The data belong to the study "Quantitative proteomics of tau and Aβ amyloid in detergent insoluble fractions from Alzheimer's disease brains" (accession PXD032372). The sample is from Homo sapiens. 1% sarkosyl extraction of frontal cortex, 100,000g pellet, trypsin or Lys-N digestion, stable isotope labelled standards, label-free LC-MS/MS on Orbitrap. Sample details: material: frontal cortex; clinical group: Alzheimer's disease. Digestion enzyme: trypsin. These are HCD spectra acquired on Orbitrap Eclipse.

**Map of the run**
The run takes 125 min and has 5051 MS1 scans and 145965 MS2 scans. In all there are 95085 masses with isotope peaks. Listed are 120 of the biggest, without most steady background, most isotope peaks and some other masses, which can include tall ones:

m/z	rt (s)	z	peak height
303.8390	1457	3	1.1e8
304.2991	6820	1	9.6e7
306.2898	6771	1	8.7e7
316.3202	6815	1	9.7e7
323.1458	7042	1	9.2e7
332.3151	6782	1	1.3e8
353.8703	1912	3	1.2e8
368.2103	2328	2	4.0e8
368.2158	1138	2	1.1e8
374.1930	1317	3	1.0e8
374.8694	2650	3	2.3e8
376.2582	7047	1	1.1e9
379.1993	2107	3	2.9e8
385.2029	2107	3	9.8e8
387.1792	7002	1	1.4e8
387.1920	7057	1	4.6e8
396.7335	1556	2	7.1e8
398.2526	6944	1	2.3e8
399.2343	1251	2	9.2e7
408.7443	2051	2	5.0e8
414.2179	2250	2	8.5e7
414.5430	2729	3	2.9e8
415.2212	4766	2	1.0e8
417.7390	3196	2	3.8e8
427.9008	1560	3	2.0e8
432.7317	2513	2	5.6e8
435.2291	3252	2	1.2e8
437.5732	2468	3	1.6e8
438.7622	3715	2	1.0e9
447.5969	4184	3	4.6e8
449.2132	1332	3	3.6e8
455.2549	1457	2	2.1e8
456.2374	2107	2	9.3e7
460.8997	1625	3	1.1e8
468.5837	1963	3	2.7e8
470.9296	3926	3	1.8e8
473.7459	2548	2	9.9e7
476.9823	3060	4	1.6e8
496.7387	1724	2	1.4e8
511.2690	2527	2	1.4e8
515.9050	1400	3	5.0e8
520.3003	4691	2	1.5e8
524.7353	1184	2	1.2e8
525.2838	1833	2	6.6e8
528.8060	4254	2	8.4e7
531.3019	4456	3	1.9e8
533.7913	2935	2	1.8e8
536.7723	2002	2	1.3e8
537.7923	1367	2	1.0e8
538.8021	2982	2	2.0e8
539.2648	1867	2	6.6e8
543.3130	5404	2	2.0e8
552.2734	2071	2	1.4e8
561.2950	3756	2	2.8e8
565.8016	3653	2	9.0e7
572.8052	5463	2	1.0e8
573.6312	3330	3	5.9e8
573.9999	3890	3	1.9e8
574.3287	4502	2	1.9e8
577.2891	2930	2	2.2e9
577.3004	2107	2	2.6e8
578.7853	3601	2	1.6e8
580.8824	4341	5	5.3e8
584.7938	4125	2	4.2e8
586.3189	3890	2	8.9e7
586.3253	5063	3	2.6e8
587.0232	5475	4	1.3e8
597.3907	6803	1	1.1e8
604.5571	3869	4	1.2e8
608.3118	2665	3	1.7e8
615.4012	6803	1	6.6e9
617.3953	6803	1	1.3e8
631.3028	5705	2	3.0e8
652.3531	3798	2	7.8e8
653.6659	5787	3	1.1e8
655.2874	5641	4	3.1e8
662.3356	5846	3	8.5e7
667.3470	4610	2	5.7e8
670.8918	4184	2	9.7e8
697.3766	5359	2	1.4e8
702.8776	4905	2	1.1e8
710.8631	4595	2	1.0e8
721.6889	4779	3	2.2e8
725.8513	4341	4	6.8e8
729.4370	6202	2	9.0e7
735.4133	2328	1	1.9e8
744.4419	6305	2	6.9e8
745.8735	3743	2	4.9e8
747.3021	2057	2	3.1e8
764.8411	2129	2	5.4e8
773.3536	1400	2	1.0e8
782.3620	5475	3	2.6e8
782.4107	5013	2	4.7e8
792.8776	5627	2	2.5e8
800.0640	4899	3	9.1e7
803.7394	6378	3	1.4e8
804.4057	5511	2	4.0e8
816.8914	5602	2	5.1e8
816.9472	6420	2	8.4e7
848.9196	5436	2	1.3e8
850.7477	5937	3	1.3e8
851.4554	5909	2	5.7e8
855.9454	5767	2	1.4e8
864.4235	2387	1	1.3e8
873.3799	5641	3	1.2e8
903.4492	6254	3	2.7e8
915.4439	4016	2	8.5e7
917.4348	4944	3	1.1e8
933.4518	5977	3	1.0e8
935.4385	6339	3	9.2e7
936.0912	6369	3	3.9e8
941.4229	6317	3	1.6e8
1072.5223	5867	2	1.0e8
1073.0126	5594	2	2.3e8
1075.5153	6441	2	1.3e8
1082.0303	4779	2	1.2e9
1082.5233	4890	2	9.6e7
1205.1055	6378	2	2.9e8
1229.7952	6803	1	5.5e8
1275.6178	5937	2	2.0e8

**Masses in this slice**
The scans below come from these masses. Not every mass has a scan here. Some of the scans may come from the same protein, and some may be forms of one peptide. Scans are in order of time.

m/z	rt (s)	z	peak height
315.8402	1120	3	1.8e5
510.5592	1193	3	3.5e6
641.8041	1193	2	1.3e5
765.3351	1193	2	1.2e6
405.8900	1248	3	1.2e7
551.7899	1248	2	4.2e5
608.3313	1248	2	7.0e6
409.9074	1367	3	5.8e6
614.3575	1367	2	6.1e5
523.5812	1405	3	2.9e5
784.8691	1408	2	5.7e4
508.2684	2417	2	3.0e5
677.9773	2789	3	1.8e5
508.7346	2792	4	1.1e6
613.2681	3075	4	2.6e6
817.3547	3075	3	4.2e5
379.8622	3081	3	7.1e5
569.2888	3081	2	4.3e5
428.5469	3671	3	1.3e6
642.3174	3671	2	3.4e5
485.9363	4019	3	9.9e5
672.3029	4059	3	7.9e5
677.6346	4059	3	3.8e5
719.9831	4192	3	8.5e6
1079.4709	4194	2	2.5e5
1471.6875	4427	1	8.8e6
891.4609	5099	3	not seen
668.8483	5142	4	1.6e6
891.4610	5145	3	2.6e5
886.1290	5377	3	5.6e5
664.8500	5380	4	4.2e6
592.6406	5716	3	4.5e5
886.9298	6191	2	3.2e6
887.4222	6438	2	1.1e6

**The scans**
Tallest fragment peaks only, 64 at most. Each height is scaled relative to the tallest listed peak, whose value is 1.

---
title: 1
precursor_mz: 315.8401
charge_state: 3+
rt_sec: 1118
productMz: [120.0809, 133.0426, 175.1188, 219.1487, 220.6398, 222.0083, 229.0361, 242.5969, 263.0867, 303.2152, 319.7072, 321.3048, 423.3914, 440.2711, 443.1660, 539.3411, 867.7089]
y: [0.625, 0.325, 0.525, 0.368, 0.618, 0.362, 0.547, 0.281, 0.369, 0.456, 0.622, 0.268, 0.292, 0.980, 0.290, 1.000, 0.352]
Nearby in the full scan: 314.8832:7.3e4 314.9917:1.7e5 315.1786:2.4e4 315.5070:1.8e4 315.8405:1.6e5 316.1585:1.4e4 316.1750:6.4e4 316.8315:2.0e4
Annotation:
- immonium F, 120.0809
- a1, 133.0426
- y1, 175.1188
- y3(2+), 220.6398
- y2, 303.2152
- y5(2+), 319.7072
- y3, 440.2711
- y4, 539.3411
Top hit: C(cam)FVVHKR (99%)
Protein: Protein kinase C beta type (PRKCB, P05771) (or a close relative)

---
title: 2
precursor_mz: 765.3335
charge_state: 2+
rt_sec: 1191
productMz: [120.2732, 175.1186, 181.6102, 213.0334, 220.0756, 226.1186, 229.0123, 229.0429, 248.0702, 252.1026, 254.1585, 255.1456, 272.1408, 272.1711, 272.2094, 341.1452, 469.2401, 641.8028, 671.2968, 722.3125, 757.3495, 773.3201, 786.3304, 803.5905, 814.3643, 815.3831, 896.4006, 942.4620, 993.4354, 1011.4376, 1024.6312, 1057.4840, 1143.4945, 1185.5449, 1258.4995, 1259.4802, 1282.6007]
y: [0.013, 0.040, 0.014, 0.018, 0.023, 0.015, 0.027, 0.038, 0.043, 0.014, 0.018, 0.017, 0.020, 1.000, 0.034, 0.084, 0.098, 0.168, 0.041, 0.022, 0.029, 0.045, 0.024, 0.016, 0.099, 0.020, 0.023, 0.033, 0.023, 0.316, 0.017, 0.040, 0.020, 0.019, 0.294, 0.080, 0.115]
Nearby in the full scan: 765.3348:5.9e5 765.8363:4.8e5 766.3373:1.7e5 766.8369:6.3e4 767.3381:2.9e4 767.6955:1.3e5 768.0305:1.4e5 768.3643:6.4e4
Annotation:
- y1, 175.1186
- a2, 220.0756
- internal PGA, 226.1186
- b2, 248.0702
- y2-H2O, 254.1585
- y2-NH3, 255.1456
- y2, 272.1711
- internal PGAD, 341.1452
- internal PGADK, 469.2401
- y13(2+), 641.8028
- y7, 757.3495
- b8, 773.3201
- y8, 814.3643
- y9, 942.4620
- y10, 1057.4840
- y12, 1185.5449
- b13, 1258.4995
- y13, 1282.6007
Top hit: SC(cam)PGADKGPASDDPR (99%)
Protein: Protein kinase C beta type (PRKCB, P05771)

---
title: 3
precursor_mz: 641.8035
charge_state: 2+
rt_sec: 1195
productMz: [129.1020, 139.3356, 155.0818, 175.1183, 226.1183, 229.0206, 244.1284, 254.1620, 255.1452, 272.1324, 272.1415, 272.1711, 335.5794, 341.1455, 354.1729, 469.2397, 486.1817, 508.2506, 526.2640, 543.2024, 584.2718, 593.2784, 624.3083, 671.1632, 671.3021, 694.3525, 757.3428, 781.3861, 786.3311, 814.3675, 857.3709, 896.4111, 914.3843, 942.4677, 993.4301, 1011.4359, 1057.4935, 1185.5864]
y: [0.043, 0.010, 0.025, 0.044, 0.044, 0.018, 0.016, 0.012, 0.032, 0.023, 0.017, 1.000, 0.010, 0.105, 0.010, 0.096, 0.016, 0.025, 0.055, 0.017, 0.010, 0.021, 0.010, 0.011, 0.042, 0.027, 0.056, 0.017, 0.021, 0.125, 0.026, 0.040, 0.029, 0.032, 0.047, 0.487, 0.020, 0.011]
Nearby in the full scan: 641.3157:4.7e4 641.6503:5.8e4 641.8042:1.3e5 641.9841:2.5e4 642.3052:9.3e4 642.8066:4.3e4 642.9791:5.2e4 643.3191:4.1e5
Relative to scan 2, this peptide measures about 247.06 Da lighter. The two peak together, so the shorter may have broken off the longer in the ion source. Recurring here: scan 2's y1, y2, y7, y8, y9 and y10. Moved by the same mass: scan 2's b8 to 526.2640 (b6 here), b13 to 1011.4359 (b11 here).
Annotation:
- b2, 155.0818
- y1, 175.1183
- b3, 226.1183
- internal DK, 244.1284
- y2-H2O, 254.1620
- y2-NH3, 255.1452
- y2, 272.1711
- b4, 341.1455
- b5, 469.2397
- internal PASDD, 486.1817
- b6-H2O, 508.2506
- b6, 526.2640
- y12-H2O(2+), 584.2718
- y12(2+), 593.2784
- b8, 694.3525
- y7, 757.3428
- b9, 781.3861
- y8, 814.3675
- b10, 896.4111
- y9, 942.4677
- b11-H2O, 993.4301
- b11, 1011.4359
- y10, 1057.4935
Top hit: PGADKGPASDDPR (99%)
Protein: Protein kinase C beta type (PRKCB, P05771)

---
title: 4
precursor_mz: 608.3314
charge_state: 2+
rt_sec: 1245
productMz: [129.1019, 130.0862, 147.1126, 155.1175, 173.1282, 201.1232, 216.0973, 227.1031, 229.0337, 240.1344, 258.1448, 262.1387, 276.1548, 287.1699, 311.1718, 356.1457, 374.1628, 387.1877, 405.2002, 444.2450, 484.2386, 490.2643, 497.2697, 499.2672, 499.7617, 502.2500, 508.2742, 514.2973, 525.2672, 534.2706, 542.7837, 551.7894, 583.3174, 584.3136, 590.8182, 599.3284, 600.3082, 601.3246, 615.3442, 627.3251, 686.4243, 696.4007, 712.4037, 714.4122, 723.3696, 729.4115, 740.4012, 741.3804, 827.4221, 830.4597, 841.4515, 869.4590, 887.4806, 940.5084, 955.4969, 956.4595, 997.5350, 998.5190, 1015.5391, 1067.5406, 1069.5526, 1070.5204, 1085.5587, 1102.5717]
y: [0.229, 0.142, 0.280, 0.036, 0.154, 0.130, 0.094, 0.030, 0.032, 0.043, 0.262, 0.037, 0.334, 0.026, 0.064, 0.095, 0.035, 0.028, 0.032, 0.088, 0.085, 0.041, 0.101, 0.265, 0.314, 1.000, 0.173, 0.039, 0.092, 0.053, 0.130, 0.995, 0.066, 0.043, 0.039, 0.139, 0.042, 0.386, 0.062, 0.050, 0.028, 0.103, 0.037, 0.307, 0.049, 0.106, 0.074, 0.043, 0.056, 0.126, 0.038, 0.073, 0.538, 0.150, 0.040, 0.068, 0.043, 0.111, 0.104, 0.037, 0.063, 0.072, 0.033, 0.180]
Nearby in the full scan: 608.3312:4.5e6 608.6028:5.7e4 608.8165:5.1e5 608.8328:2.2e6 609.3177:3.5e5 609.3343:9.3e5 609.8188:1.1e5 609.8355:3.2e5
Annotation:
- y1-H2O, 129.1019
- y1-NH3, 130.0862
- y1, 147.1126
- a2, 173.1282
- b2, 201.1232
- internal SQ, 216.0973
- internal PE, 227.1031
- y2-H2O, 258.1448
- y2, 276.1548
- internal GTK, 287.1699
- b3-H2O, 311.1718
- internal PEE, 356.1457
- y3-H2O, 387.1877
- y3, 405.2002
- y8(2+), 444.2450
- y4-H2O, 484.2386
- y9-H2O(2+), 499.2672
- y9-NH3(2+), 499.7617
- y4, 502.2500
- y9(2+), 508.2742
- y10-H2O(2+), 542.7837
- y10(2+), 551.7894
- precursor-H2O(2+), 599.3284
- b6, 615.3442
- b7-H2O, 696.4007
- b7, 714.4122
- y6, 729.4115
- y7, 830.4597
- y8, 887.4806
- b9, 940.5084
- y9-H2O, 997.5350
- y9-NH3, 998.5190
- y9, 1015.5391
- b10, 1069.5526
- y10, 1102.5717
Top hit: ISQGTKVPEEK (99%)
Protein: Protein kinase C beta type (PRKCB, P05771)
Likely interfering peptide: RQVDQLTNDK (2+, m/z 608.82): y2 262.1387, b6 740.4012, b7 841.4515, b8 955.4969, b9 1070.5204

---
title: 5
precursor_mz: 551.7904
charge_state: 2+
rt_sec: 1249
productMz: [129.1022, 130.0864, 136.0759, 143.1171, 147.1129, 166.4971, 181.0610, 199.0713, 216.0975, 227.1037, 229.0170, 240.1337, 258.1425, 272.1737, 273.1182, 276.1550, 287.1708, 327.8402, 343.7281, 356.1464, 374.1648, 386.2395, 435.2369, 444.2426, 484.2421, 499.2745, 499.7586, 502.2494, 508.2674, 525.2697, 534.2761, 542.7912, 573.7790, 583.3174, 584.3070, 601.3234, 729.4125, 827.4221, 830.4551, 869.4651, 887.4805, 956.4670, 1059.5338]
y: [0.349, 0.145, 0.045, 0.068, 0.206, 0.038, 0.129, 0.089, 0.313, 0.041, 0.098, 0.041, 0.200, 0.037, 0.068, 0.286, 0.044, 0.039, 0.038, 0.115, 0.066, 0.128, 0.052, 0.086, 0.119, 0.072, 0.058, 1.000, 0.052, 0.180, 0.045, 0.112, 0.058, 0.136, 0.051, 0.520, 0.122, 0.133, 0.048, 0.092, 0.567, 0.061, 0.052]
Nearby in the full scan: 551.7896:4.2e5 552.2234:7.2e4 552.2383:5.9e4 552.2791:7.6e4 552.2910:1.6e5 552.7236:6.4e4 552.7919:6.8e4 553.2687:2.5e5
Against scan 4, this peptide measures about 113.08 Da lighter. The two peak together, so the shorter may have broken off the longer in the ion source. Recurring here: scan 4's y1, y2, y4, y6, y7, y8, y8(2+) and y9(2+). Shifted by that mass: that scan's b7 to 601.3234 (b6 here), b9 to 827.4221 (b8 here), b10 to 956.4670 (b9 here).
Annotation:
- y1-H2O, 129.1022
- y1-NH3, 130.0864
- y1, 147.1129
- b2-NH3, 199.0713
- b2, 216.0975
- internal PE, 227.1037
- y2-H2O, 258.1425
- b3, 273.1182
- y2, 276.1550
- internal GTK, 287.1708
- internal PEE, 356.1464
- b4, 374.1648
- internal GTKV, 386.2395
- y8-H2O(2+), 435.2369
- y8(2+), 444.2426
- b5-H2O, 484.2421
- y9-H2O(2+), 499.2745
- y9-NH3(2+), 499.7586
- y4, 502.2494
- y9(2+), 508.2674
- precursor-H2O(2+), 542.7912
- b6-H2O, 583.3174
- b6-NH3, 584.3070
- b6, 601.3234
- y6, 729.4125
- b8, 827.4221
- y7, 830.4551
- y8-H2O, 869.4651
- y8, 887.4805
- b9, 956.4670
Top hit: SQGTKVPEEK (99%)
Protein: Protein kinase C beta type (PRKCB, P05771)

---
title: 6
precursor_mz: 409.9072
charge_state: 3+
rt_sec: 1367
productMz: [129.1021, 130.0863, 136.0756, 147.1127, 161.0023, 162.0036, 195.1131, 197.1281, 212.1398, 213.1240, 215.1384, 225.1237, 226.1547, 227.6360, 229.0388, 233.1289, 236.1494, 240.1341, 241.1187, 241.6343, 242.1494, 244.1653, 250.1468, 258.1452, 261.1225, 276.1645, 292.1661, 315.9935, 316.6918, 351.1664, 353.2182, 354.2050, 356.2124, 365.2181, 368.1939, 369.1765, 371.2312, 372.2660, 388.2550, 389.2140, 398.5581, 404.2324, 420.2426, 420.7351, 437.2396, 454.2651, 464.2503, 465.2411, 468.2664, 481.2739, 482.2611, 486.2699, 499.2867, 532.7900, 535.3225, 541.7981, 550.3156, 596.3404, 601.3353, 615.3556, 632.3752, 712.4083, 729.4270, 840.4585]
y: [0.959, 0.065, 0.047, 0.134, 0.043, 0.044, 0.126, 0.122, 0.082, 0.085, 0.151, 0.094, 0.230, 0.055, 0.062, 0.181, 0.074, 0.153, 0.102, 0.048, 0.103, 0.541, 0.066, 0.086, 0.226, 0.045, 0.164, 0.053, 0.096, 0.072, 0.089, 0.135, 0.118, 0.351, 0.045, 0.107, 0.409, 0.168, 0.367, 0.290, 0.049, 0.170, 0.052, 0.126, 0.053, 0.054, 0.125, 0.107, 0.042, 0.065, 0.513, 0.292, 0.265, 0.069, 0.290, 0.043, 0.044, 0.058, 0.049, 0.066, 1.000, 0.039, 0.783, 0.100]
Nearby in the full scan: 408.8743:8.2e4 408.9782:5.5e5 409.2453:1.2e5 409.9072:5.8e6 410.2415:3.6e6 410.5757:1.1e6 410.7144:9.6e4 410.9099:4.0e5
Annotation:
- y1-H2O, 129.1021
- y1-NH3, 130.0863
- immonium Y, 136.0756
- y1, 147.1127
- internal PP, 195.1131
- y2-H2O, 226.1547
- internal PY-CO, 233.1289
- b2-H2O, 240.1341
- b2-NH3, 241.1187
- b4-NH3(2+), 241.6343
- internal IQ, 242.1494
- y2, 244.1653
- b4(2+), 250.1468
- b2, 258.1452
- internal PY, 261.1225
- internal YK, 292.1661
- y5(2+), 316.6918
- b3-H2O, 353.2182
- b3-NH3, 354.2050
- y6(2+), 365.2181
- b3, 371.2312
- precursor-NH3(3+), 404.2324
- y7-NH3(2+), 420.7351
- b4-H2O, 481.2739
- b4-NH3, 482.2611
- internal PPYK, 486.2699
- b4, 499.2867
- b9-NH3(2+), 532.7900
- y4, 535.3225
- y9-NH3(2+), 541.7981
- y9(2+), 550.3156
- b5, 596.3404
- y5-NH3, 615.3556
- y5, 632.3752
- y6-NH3, 712.4083
- y6, 729.4270
- y7-NH3, 840.4585
Top hit: KEIQPPYKPK (99%)
Protein: Protein kinase C beta type (PRKCB, P05771)

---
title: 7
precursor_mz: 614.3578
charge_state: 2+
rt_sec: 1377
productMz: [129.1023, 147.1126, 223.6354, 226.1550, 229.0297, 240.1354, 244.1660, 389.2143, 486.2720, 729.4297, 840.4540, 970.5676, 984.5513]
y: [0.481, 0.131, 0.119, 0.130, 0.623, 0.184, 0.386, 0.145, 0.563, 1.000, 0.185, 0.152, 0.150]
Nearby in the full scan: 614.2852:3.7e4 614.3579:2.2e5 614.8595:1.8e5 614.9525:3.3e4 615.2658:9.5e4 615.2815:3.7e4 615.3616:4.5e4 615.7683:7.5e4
Same neutral mass as scan 6, at another charge and at about the same time. The peaks in common include scan 6's y1, y2 and y6.
Annotation:
- y1-H2O, 129.1023
- y1, 147.1126
- y2-H2O, 226.1550
- b2-H2O, 240.1354
- y2, 244.1660
- internal PPYK, 486.2720
- y6, 729.4297
- y7-NH3, 840.4540
- y8, 970.5676
- b8, 984.5513
Top hit: KEIQPPYKPK (90%)
Protein: Protein kinase C beta type (PRKCB, P05771)

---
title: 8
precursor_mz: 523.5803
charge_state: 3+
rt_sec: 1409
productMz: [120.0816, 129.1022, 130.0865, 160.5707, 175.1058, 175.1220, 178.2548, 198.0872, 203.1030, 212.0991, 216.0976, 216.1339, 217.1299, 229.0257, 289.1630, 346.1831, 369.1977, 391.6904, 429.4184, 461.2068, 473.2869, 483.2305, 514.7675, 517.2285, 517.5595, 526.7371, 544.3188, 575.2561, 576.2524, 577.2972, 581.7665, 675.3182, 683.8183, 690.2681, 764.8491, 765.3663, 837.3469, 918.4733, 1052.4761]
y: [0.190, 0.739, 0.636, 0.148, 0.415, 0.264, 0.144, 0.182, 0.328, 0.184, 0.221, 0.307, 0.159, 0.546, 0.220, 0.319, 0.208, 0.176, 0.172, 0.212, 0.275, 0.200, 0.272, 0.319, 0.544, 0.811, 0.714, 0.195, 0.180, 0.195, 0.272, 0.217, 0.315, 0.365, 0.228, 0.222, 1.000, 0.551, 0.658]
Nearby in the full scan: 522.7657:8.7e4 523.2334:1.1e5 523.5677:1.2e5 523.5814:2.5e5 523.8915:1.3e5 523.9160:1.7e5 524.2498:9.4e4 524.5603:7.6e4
Annotation:
- immonium F, 120.0816
- a2, 175.1058
- y1, 175.1220
- internal TN-H2O, 198.0872
- b2, 203.1030
- internal TN, 216.0976
- internal SK, 216.1339
- y2, 289.1630
- y3, 346.1831
- y4, 461.2068
- y8(2+), 483.2305
- y9(2+), 526.7371
- y5, 575.2561
- y12-NH3(2+), 675.3182
- y12(2+), 683.8183
- y6, 690.2681
- y7, 837.3469
- y9, 1052.4761
Top hit: TTNTVSKFDNN(deam)GNR (95%)
Protein: Protein kinase C beta type (PRKCB, P05771)

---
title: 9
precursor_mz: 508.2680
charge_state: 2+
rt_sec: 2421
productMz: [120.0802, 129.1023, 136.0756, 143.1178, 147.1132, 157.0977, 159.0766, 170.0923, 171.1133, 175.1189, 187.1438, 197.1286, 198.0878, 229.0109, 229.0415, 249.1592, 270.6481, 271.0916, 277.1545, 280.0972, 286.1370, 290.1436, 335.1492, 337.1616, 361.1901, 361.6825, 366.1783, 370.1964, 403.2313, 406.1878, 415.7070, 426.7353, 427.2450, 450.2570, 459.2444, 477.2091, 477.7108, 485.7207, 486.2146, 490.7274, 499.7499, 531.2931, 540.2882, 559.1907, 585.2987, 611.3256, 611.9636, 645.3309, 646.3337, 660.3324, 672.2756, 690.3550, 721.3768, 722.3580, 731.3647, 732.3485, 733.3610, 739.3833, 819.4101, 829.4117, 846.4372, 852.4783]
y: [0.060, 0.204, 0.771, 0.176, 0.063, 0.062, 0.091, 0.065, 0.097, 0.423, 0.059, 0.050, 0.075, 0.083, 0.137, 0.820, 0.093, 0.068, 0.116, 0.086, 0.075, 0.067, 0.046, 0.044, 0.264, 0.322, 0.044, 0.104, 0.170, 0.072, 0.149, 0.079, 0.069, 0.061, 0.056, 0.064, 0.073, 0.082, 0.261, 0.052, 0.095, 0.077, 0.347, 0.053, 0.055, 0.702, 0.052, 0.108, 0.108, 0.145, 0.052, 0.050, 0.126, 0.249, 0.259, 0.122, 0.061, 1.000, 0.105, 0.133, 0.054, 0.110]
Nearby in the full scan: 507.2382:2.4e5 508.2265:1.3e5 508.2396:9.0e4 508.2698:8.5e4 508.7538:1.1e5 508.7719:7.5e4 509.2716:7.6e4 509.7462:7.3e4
Annotation:
- immonium Y, 136.0756
- y1, 175.1189
- a2, 249.1592
- y4(2+), 270.6481
- b2, 277.1545
- y2, 290.1436
- internal QAH, 337.1616
- y6-H2O(2+), 361.1901
- y6-NH3(2+), 361.6825
- internal HID, 366.1783
- y6(2+), 370.1964
- y3, 403.2313
- y7(2+), 426.7353
- y4, 540.2882
- y5, 611.3256
- y6-H2O, 721.3768
- y6-NH3, 722.3580
- y6, 739.3833
Top hit: YIQAHIDR (99%)
Protein: Protein kinase C beta type (PRKCB, P05771)

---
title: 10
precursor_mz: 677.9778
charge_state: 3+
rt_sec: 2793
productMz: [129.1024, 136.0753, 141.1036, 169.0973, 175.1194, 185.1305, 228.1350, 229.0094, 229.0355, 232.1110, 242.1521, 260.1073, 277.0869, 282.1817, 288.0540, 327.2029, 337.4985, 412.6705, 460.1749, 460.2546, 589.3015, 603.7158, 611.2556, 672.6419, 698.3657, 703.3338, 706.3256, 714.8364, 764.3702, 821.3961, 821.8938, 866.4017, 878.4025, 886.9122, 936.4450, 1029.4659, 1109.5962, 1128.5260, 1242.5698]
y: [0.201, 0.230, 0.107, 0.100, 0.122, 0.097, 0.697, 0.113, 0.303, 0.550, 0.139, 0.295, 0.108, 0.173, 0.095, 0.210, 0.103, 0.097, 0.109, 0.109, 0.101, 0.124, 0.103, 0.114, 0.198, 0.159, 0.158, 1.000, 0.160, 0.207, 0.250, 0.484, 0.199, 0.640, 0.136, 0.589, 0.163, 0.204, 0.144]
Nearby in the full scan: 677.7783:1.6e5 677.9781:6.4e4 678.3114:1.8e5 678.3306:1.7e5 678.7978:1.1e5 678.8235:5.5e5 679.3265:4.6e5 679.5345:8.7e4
Annotation:
- y1, 175.1194
- a2, 232.1110
- b2, 260.1073
- y3, 460.2546
- y5, 698.3657
- y12-NH3(2+), 706.3256
- y12(2+), 714.8364
- y13(2+), 764.3702
- y14(2+), 821.3961
- y14(2+) 13C, 821.8938
- y15-NH3(2+), 878.4025
- y15(2+), 886.9122
- y16(2+), 936.4450
Top hit: C(cam)VMNVPSLC(cam)GTDHTERR (99%)
Protein: Protein kinase C beta type (PRKCB, P05771)
Likely interfering peptide: INVYYNEAAGNK (2+, m/z 678.33): b2 228.1350, b3 327.2029, y7 703.3338, y8 866.4017, y9 1029.4659, y10 1128.5260, y11 1242.5698

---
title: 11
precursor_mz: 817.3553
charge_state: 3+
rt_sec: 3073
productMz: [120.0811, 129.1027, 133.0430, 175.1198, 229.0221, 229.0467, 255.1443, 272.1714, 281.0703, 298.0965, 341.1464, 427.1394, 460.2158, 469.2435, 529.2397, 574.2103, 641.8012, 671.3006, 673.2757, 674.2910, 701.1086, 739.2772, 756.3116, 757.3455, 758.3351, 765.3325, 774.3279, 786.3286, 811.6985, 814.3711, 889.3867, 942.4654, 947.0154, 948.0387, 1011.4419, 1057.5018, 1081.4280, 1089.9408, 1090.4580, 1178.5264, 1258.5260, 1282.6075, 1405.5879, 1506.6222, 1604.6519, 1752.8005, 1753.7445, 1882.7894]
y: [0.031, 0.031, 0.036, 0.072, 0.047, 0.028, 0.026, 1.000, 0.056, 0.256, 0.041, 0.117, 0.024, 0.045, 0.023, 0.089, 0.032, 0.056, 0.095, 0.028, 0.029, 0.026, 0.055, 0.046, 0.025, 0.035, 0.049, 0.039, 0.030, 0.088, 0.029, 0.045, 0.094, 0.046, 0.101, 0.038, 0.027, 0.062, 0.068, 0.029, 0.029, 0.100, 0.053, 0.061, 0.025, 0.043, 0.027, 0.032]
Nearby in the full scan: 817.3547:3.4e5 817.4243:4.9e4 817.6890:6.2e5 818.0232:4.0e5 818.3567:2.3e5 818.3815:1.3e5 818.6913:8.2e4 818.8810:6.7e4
Relative to scan 2, the neutral mass is about 920.39 Da heavier. Shared peaks include scan 2's y1, y2, y7, y8, y9, y10, y13 and y13(2+).
Annotation:
- immonium F, 120.0811
- a1, 133.0430
- y1, 175.1198
- y2-NH3, 255.1443
- y2, 272.1714
- b2, 298.0965
- internal PGAD, 341.1464
- b3, 427.1394
- internal PGADK, 469.2435
- y10(2+), 529.2397
- b4, 574.2103
- y13(2+), 641.8012
- b5, 673.2757
- b6-H2O, 756.3116
- y7, 757.3455
- y15(2+), 765.3325
- b6, 774.3279
- y8, 814.3711
- y17(2+), 889.3867
- y9, 942.4654
- y10, 1057.5018
- b20-NH3(2+), 1081.4280
- b20(2+), 1089.9408
- y13, 1282.6075
Top hit: C(cam)HEFVTFSC(cam)PGADKGPASDDPR (99%)
Protein: Protein kinase C beta type (PRKCB, P05771)

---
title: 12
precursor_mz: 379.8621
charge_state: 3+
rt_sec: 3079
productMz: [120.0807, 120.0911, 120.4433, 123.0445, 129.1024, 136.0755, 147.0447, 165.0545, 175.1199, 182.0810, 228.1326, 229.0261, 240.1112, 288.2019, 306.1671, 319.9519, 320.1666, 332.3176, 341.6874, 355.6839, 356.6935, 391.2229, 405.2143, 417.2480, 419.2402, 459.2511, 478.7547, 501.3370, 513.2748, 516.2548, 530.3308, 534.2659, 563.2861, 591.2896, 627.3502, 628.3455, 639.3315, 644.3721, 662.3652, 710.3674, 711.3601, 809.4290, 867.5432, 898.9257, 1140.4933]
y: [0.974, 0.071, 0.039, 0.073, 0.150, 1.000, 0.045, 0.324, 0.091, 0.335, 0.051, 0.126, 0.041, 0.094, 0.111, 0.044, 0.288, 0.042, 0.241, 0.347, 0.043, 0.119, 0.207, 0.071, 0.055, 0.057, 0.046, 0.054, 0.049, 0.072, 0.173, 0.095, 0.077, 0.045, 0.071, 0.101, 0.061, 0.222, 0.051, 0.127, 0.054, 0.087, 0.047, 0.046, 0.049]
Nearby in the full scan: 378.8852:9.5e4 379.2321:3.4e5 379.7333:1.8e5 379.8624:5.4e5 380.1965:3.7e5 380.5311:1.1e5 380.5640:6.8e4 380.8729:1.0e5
Annotation:
- immonium F, 120.0807
- immonium Y, 136.0755
- y1, 182.0810
- b5(2+), 320.1666
- b6(2+), 355.6839
- b3, 405.2143
- b8(2+), 478.7547
- b5, 639.3315
- b6, 710.3674
- b7, 809.4290
Top hit: FKEPHAVFY (98%)
Protein: Protein kinase C beta type (PRKCB, P05771)

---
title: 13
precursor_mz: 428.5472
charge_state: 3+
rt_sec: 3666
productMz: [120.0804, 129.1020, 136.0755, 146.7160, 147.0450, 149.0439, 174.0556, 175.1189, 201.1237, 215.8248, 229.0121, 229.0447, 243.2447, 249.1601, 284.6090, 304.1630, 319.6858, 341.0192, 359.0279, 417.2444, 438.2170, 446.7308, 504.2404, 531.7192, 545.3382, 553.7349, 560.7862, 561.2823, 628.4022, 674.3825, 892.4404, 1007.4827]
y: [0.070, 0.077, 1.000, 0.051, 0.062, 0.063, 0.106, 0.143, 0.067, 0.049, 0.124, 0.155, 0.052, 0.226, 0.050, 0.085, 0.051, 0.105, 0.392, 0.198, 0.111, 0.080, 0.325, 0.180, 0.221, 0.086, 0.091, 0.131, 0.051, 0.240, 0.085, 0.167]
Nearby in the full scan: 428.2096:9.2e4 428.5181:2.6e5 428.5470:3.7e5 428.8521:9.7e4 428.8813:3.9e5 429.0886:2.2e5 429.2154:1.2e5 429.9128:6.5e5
Annotation:
- immonium Y, 136.0755
- y1, 175.1189
- a2, 249.1601
- y2, 304.1630
- y3, 417.2444
- y6-NH3(2+), 438.2170
- y6(2+), 446.7308
- y7(2+), 504.2404
- y4, 545.3382
- y8(2+), 560.7862
- y5, 674.3825
- y6, 892.4404
- y7, 1007.4827
Top hit: YIDW(diox)EKLER (90%)
Protein: Protein kinase C beta type (PRKCB, P05771)

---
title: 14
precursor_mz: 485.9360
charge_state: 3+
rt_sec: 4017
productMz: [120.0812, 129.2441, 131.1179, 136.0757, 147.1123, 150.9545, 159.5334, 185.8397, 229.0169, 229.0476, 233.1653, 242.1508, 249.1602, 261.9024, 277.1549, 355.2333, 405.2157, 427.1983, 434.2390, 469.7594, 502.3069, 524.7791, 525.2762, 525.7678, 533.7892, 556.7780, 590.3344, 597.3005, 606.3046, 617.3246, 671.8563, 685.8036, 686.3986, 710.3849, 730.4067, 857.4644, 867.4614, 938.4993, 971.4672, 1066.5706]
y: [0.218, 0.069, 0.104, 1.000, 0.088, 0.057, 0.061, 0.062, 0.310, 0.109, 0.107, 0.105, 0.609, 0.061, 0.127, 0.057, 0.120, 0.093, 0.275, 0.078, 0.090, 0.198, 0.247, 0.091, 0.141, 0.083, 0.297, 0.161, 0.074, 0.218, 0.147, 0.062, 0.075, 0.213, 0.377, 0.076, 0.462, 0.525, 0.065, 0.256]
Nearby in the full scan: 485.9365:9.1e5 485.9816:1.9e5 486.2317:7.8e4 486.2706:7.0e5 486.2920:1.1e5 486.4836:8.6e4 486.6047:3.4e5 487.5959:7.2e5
Annotation:
- immonium Y, 136.0757
- internal IQ, 242.1508
- a2, 249.1602
- b2, 277.1549
- internal YIQ, 405.2157
- y7(2+), 434.2390
- y8(2+), 469.7594
- y4, 502.3069
- y9-H2O(2+), 524.7791
- y9-NH3(2+), 525.2762
- y9(2+), 533.7892
- y10(2+), 590.3344
- y5, 617.3246
- y11(2+), 671.8563
- y6, 730.4067
- y7, 867.4614
- y8, 938.4993
- y9, 1066.5706
Top hit: IYIQAHIDRDVL (99%)
Protein: Protein kinase C beta type (PRKCB, P05771)

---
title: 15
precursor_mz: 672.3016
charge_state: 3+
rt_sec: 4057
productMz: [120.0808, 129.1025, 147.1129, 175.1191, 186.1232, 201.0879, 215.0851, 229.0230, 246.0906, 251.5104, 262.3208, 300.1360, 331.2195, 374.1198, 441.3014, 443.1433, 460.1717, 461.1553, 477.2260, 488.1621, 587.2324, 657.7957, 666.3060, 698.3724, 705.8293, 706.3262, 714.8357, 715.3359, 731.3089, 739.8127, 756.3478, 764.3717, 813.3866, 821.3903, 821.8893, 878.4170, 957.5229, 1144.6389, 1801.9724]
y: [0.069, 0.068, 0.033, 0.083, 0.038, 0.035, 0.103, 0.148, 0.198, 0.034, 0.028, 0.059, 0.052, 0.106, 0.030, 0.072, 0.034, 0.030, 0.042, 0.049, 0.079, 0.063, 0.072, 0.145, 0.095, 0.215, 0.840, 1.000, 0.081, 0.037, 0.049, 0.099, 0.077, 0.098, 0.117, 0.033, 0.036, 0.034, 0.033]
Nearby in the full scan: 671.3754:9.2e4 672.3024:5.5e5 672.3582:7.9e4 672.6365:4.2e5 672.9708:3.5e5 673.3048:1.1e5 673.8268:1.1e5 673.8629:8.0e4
Relative to scan 10, this peptide measures about 17.03 Da lighter. The peaks in common include scan 10's y1, y5, y12(2+), y13(2+) and y14(2+).
Annotation:
- y1, 175.1191
- a2, 215.0851
- internal MN, 246.0906
- y2, 331.2195
- b3, 374.1198
- y8-H2O(2+), 477.2260
- b4, 488.1621
- b5, 587.2324
- y11-NH3(2+), 657.7957
- y11(2+), 666.3060
- y5, 698.3724
- y12-H2O(2+), 705.8293
- y12-NH3(2+), 706.3262
- y12(2+), 714.8357
- y12(2+) 13C, 715.3359
- y13(2+), 764.3717
- y6, 813.3866
- y14(2+), 821.3903
- y14(2+) 13C, 821.8893
Top hit: C(pyrocam)VMNVPSLC(cam)GTDHTERR (70%)
Protein: Protein kinase C beta type (PRKCB, P05771), if the peptide is right

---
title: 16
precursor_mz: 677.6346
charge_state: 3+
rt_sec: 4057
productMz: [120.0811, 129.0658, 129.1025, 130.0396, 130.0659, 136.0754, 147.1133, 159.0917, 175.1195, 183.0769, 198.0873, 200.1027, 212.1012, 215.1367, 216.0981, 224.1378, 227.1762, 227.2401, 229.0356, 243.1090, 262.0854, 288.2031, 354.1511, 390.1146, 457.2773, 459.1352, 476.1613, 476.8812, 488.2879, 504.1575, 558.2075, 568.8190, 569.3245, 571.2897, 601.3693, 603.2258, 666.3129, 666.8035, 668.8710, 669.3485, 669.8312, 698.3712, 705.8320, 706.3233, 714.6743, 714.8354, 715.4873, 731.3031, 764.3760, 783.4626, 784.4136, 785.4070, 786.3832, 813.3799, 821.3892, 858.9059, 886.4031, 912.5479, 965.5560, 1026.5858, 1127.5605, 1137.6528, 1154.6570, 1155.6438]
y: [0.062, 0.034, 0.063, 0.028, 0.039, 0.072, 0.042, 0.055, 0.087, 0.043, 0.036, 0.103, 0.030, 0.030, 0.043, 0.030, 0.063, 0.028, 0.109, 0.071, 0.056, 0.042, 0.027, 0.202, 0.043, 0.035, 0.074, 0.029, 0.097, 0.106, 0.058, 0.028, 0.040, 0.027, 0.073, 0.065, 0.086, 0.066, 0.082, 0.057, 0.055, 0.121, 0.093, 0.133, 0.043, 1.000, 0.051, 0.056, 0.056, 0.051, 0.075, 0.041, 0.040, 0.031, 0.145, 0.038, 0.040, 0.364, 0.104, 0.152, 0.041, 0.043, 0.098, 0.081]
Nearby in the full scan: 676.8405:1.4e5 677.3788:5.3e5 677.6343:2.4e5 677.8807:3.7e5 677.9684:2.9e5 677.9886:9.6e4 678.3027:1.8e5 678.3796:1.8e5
Annotation:
- y1, 175.1195
- internal M(ox)N, 262.0854
- b3, 390.1146
- a4, 476.1613
- b4, 504.1575
- b5, 603.2258
- y11(2+), 666.3129
- y5, 698.3712
- y12-H2O(2+), 705.8320
- y12-NH3(2+), 706.3233
- y12(2+), 714.8354
- y13(2+), 764.3760
- y14(2+), 821.3892
- y15-NH3(2+), 886.4031
Top hit: C(pyrocam)VM(ox)NVPSLC(cam)GTDHTERR (40%)
Protein: Protein kinase C beta type (PRKCB, P05771), if the peptide is right

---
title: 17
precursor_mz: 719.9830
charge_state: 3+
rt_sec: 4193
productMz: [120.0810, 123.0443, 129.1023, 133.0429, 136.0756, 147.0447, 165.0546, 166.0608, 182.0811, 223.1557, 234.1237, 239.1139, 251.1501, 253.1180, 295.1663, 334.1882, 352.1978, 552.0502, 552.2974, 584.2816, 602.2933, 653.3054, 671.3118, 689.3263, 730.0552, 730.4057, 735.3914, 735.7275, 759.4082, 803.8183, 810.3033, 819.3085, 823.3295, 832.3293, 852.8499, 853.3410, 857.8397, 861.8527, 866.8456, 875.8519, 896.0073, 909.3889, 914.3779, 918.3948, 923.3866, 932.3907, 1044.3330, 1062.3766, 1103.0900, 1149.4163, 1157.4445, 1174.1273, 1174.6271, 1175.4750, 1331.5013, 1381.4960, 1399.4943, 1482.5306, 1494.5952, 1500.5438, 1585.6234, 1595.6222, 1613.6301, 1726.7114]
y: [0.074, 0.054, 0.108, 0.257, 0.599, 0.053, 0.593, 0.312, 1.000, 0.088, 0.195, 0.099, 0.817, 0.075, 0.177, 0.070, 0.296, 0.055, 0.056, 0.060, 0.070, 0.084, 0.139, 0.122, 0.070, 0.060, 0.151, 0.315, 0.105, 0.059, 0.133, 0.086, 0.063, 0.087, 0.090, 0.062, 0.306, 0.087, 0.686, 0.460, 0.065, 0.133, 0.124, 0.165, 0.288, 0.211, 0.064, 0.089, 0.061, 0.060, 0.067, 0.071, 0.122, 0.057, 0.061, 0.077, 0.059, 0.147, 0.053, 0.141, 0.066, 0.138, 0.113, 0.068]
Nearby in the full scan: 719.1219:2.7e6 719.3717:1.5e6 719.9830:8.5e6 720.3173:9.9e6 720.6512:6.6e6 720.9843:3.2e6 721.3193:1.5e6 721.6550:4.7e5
Annotation:
- immonium F, 120.0810
- immonium C(cam), 133.0429
- immonium Y, 136.0756
- y1, 182.0811
- a2, 223.1557
- internal HT, 239.1139
- b2, 251.1501
- y2, 295.1663
- b3-H2O, 334.1882
- b3, 352.1978
- y5, 552.2974
- b5-H2O, 584.2816
- b5, 602.2933
- b6-H2O, 671.3118
- b6, 689.3263
- b13(2+), 803.8183
- b14-H2O(2+), 823.3295
- b14(2+), 832.3293
- b15-H2O(2+), 866.8456
- b15(2+), 875.8519
- b16-H2O(2+), 923.3866
- b16(2+), 932.3907
Top hit: IHTYSSPTFC(cam)DHC(cam)GSLLY (99%)
Protein: Protein kinase C beta type (PRKCB, P05771)

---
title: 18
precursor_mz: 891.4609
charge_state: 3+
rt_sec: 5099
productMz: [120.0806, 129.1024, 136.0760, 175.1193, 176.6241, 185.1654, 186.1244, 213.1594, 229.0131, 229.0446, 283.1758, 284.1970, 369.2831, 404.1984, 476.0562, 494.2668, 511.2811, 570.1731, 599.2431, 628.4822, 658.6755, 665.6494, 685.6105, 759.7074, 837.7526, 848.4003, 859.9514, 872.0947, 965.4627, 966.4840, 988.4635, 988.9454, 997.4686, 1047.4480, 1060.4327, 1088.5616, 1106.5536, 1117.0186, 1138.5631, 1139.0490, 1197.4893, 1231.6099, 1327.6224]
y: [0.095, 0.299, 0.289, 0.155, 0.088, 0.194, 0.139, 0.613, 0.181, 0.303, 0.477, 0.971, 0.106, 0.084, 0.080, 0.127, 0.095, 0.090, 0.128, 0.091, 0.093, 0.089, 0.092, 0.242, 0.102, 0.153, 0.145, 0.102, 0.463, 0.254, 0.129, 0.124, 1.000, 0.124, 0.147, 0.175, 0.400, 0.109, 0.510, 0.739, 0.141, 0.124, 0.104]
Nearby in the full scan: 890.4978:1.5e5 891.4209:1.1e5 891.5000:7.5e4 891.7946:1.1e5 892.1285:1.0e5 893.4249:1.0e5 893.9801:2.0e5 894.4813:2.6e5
Annotation:
- immonium F, 120.0806
- y1, 175.1193
- a2, 185.1654
- internal GK, 186.1244
- b2, 213.1594
- internal PGK, 283.1758
- b3, 284.1970
- y9(2+), 599.2431
- y16-CH4SO(2+), 965.4627
- y16-H2O(2+), 988.4635
- y16-NH3(2+), 988.9454
- y16(2+), 997.4686
- y8, 1060.4327
- y19-CH4SO(2+), 1106.5536
- y19(2+), 1138.5631
- y9, 1197.4893
Top hit: VLALPGKPPFLTQLHSC(cam)FQTM(ox)DR (90%)
Protein: Protein kinase C beta type (PRKCB, P05771)

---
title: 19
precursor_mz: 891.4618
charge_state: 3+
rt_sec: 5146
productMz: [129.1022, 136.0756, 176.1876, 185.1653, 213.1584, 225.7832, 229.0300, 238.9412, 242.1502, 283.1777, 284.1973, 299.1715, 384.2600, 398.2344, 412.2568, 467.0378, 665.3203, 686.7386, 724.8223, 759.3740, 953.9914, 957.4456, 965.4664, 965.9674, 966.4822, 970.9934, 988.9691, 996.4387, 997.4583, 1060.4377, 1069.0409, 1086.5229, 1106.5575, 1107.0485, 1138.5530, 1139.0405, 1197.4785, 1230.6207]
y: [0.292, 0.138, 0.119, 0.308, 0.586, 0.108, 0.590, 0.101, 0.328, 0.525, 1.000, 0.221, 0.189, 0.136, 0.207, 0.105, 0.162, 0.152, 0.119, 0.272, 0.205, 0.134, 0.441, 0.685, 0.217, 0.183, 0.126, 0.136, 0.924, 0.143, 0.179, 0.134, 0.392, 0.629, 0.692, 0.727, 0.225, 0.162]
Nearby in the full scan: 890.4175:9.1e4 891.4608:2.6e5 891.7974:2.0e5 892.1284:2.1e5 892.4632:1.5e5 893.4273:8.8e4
The same precursor as scan 18. Recurring here: scan 18's b2, b3, y8, y9, y16(2+) and y19(2+).
Annotation:
- a2, 185.1653
- b2, 213.1584
- internal PGK, 283.1777
- b3, 284.1973
- y16-CH4SO(2+), 965.4664
- y16-CH4SO(2+) 13C, 965.9674
- y16-NH3(2+), 988.9691
- y16(2+), 997.4583
- y8, 1060.4377
- y19-CH4SO(2+), 1106.5575
- y19(2+), 1138.5530
- y9, 1197.4785
- y21(2+), 1230.6207
Top hit: VLALPGKPPFLTQLHSC(cam)FQTM(ox)DR (90%)
Protein: Protein kinase C beta type (PRKCB, P05771)

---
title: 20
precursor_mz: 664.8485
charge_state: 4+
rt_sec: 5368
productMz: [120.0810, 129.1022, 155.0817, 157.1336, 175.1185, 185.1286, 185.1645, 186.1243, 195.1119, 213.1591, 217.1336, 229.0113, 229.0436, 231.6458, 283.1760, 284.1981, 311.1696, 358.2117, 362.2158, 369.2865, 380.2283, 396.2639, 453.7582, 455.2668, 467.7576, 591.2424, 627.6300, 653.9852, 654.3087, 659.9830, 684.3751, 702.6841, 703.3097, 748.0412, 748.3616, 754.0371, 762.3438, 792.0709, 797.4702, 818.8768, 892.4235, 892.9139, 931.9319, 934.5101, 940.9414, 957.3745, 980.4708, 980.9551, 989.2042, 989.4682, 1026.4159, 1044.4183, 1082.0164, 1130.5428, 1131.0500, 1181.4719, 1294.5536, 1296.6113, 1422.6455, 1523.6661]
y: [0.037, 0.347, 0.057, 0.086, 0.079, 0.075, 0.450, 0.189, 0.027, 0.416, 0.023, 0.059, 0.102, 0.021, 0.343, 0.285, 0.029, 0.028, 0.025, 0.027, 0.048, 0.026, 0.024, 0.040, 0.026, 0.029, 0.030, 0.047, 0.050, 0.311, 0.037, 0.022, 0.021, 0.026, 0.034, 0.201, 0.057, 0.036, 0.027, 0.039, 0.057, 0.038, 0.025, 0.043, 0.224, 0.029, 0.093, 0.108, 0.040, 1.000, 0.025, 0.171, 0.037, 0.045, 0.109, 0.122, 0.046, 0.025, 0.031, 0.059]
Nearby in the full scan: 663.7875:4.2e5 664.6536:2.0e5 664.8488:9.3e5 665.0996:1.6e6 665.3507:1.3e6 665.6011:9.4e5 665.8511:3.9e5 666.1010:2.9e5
Compared with scan 18, the neutral mass is about 16.00 Da lighter. Shared peaks include that scan's b2, b3 and y1. Moved by the same mass, divided by the ion's charge: scan 18's y8 to 1044.4183, y9 to 1181.4719, y9(2+) to 591.2424, y16(2+) to 989.4682, y19(2+) to 1130.5428.
Annotation:
- immonium F, 120.0810
- internal PG, 155.0817
- internal LA-CO, 157.1336
- y1, 175.1185
- internal LA, 185.1286
- a2, 185.1645
- internal GK, 186.1243
- internal PP, 195.1119
- b2, 213.1591
- internal PGK, 283.1760
- b3, 284.1981
- internal PFL, 358.2117
- internal PGKP, 380.2283
- internal PPFL, 455.2668
- y9(2+), 591.2424
- y15(3+), 627.6300
- y16(3+), 659.9830
- y17(3+), 702.6841
- y11-NH3(2+), 703.3097
- y19(3+), 754.0371
- y12(2+), 762.3438
- y13(2+), 818.8768
- y14(2+), 892.4235
- y15-H2O(2+), 931.9319
- y15(2+), 940.9414
- y7, 957.3745
- y16-H2O(2+), 980.4708
- y16-NH3(2+), 980.9551
- y16(2+), 989.4682
- y8-H2O, 1026.4159
- y8, 1044.4183
- y18(2+), 1082.0164
- y19(2+), 1130.5428
- y19(2+) 13C, 1131.0500
- y9, 1181.4719
- y10, 1294.5536
- y11, 1422.6455
- y12, 1523.6661
Top hit: VLALPGKPPFLTQLHSC(cam)FQTMDR (99%)
Protein: Protein kinase C beta type (PRKCB, P05771)

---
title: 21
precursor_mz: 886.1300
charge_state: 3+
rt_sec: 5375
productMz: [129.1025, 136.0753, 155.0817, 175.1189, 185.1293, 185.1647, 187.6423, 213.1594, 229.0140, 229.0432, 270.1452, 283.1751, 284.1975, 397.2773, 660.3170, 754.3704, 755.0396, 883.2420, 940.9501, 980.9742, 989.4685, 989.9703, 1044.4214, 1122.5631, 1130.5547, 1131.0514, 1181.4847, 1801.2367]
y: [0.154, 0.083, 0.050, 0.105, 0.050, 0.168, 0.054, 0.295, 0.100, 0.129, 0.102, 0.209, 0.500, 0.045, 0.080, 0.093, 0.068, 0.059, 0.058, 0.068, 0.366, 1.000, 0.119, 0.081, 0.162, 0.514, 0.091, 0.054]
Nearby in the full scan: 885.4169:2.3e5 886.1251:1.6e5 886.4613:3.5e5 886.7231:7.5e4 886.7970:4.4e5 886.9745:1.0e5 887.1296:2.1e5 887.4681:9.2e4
The same neutral mass as scan 20, at another charge and at about the same time. Shared peaks include that scan's b2, b3, y1, y8, y9, y15(2+), y16(2+) and y19(2+).
Annotation:
- internal PG, 155.0817
- y1, 175.1189
- internal LA, 185.1293
- a2, 185.1647
- b2, 213.1594
- internal PGK, 283.1751
- b3, 284.1975
- b4, 397.2773
- y15(2+), 940.9501
- y16(2+), 989.4685
- y8, 1044.4214
- y19(2+), 1130.5547
- y9, 1181.4847
Top hit: VLALPGKPPFLTQLHSC(cam)FQTMDR (90%)
Protein: Protein kinase C beta type (PRKCB, P05771)

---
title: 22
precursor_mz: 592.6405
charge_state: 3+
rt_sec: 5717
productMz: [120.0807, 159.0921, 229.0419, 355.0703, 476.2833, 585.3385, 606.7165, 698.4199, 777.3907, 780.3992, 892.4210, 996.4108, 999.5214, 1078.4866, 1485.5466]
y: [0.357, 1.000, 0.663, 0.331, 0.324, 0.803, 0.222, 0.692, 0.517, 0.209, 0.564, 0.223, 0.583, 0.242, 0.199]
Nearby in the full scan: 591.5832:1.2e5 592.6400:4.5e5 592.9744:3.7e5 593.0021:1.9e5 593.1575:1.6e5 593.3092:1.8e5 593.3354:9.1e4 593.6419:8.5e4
Annotation:
- immonium W, 159.0921
- y4, 476.2833
- b5, 585.3385
- b6, 698.4199
- y6, 777.3907
- y7, 892.4210
- b8, 999.5214
- y8, 1078.4866
Top hit: RLSVEIWDWDLTSR (90%)
Protein: Protein kinase C beta type (PRKCB, P05771)

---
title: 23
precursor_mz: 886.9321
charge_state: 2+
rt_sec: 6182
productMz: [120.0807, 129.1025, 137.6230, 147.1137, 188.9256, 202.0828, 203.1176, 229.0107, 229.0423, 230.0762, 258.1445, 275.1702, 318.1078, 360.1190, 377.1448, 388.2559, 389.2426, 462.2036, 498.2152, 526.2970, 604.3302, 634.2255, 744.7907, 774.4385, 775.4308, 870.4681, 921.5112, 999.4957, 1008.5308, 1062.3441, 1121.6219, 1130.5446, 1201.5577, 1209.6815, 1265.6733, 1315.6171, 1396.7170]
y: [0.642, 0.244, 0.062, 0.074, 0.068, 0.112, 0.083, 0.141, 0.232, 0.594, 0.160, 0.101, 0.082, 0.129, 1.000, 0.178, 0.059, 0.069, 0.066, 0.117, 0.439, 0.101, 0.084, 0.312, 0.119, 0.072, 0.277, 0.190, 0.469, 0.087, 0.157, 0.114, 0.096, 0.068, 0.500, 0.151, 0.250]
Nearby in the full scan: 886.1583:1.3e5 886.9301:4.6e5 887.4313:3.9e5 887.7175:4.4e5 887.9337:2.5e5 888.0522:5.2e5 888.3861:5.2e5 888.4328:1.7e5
Annotation:
- immonium F, 120.0807
- y1-H2O, 129.1025
- y1, 147.1137
- a2, 202.0828
- b2, 230.0762
- y2-NH3, 258.1445
- y2, 275.1702
- b3-NH3, 360.1190
- b3, 377.1448
- y3, 388.2559
- y5, 604.3302
- b6-H2O, 634.2255
- y7, 774.4385
- y8, 921.5112
- y9, 1008.5308
- y10, 1121.6219
- y12, 1265.6733
- y13, 1396.7170
Top hit: NDFMGSLSFGISELQK (99%)
Protein: Protein kinase C beta type (PRKCB, P05771)

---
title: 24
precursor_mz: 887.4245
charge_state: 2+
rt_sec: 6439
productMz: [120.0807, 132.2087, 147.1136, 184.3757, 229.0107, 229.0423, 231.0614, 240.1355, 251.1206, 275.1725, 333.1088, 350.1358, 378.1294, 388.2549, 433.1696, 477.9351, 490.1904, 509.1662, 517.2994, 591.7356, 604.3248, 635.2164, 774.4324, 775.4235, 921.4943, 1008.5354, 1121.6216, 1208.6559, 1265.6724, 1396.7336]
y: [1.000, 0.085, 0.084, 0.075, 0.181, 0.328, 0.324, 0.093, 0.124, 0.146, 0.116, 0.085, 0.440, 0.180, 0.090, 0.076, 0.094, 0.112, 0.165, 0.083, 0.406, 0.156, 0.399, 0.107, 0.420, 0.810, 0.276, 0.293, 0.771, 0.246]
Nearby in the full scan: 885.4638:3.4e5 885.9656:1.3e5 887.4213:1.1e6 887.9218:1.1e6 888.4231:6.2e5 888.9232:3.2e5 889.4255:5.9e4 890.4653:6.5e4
Relative to scan 23, the neutral mass is about 0.98 Da heavier. The peaks in common include scan 23's y3, y5, y7, y8, y9, y10, y12 and y13. Shifted by that mass: that scan's b2 to 231.0614, b3 to 378.1294.
Annotation:
- immonium F, 120.0807
- y1, 147.1136
- b2, 231.0614
- y2, 275.1725
- a3, 350.1358
- b3, 378.1294
- y3, 388.2549
- b4, 509.1662
- y4, 517.2994
- y5, 604.3248
- b6-H2O, 635.2164
- y7, 774.4324
- y8, 921.4943
- y9, 1008.5354
- y10, 1121.6216
- y11, 1208.6559
- y12, 1265.6724
- y13, 1396.7336
Top hit: N(deam)DFMGSLSFGISELQK (98%)
Protein: Protein kinase C beta type (PRKCB, P05771)

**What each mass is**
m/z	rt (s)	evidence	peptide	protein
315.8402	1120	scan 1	C(cam)FVVHKR	PRKCB (or a close relative)
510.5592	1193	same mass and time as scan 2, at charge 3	SC(cam)PGADKGPASDDPR	PRKCB
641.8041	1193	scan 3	PGADKGPASDDPR	PRKCB
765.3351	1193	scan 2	SC(cam)PGADKGPASDDPR	PRKCB
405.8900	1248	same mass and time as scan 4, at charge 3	ISQGTKVPEEK	PRKCB
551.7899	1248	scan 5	SQGTKVPEEK	PRKCB
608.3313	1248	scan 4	ISQGTKVPEEK	PRKCB
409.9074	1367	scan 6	KEIQPPYKPK	PRKCB
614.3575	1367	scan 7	KEIQPPYKPK	PRKCB
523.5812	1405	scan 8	TTNTVSKFDNN(deam)GNR	PRKCB
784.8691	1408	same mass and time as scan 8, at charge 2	TTNTVSKFDNN(deam)GNR	PRKCB
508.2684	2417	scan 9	YIQAHIDR	PRKCB
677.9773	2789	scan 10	C(cam)VMNVPSLC(cam)GTDHTERR	PRKCB
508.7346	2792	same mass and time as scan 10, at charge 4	C(cam)VMNVPSLC(cam)GTDHTERR	PRKCB
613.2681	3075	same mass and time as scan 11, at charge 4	C(cam)HEFVTFSC(cam)PGADKGPASDDPR	PRKCB
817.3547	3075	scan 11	C(cam)HEFVTFSC(cam)PGADKGPASDDPR	PRKCB
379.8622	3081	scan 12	FKEPHAVFY	PRKCB
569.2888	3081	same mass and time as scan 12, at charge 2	FKEPHAVFY	PRKCB
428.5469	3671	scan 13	YIDW(diox)EKLER	PRKCB
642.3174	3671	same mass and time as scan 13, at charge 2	YIDW(diox)EKLER	PRKCB
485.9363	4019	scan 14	IYIQAHIDRDVL	PRKCB
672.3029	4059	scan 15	C(pyrocam)VMNVPSLC(cam)GTDHTERR (uncertain)	PRKCB, if the peptide is right
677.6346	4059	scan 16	C(pyrocam)VM(ox)NVPSLC(cam)GTDHTERR (only a guess)	PRKCB, if the peptide is right
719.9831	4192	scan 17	IHTYSSPTFC(cam)DHC(cam)GSLLY	PRKCB
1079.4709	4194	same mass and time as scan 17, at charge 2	IHTYSSPTFC(cam)DHC(cam)GSLLY	PRKCB
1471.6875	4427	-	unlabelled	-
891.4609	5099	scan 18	VLALPGKPPFLTQLHSC(cam)FQTM(ox)DR	PRKCB
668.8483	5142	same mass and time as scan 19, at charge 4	VLALPGKPPFLTQLHSC(cam)FQTM(ox)DR	PRKCB
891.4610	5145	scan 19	VLALPGKPPFLTQLHSC(cam)FQTM(ox)DR	PRKCB
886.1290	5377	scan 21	VLALPGKPPFLTQLHSC(cam)FQTMDR	PRKCB
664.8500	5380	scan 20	VLALPGKPPFLTQLHSC(cam)FQTMDR	PRKCB
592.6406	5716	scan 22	RLSVEIWDWDLTSR	PRKCB
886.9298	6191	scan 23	NDFMGSLSFGISELQK	PRKCB
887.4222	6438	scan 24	N(deam)DFMGSLSFGISELQK	PRKCB

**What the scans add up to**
- Scans 1, 2, 3, 4, 5, 6, 7, 8, 9, 10, 11, 12, 13, 14, 17, 18, 19, 20, 21, 22, 23 and 24: 17 peptides of Protein kinase C beta type (PRKCB, P05771). These scans cover residues 71-99, 106-123, 143-159, 162-173, 239-268, 310-334, 393-415, 438-446 and 602-620 of its 671 residues. 1 of the peptides could also come from a close relative. Scans 15 and 16 may belong here too.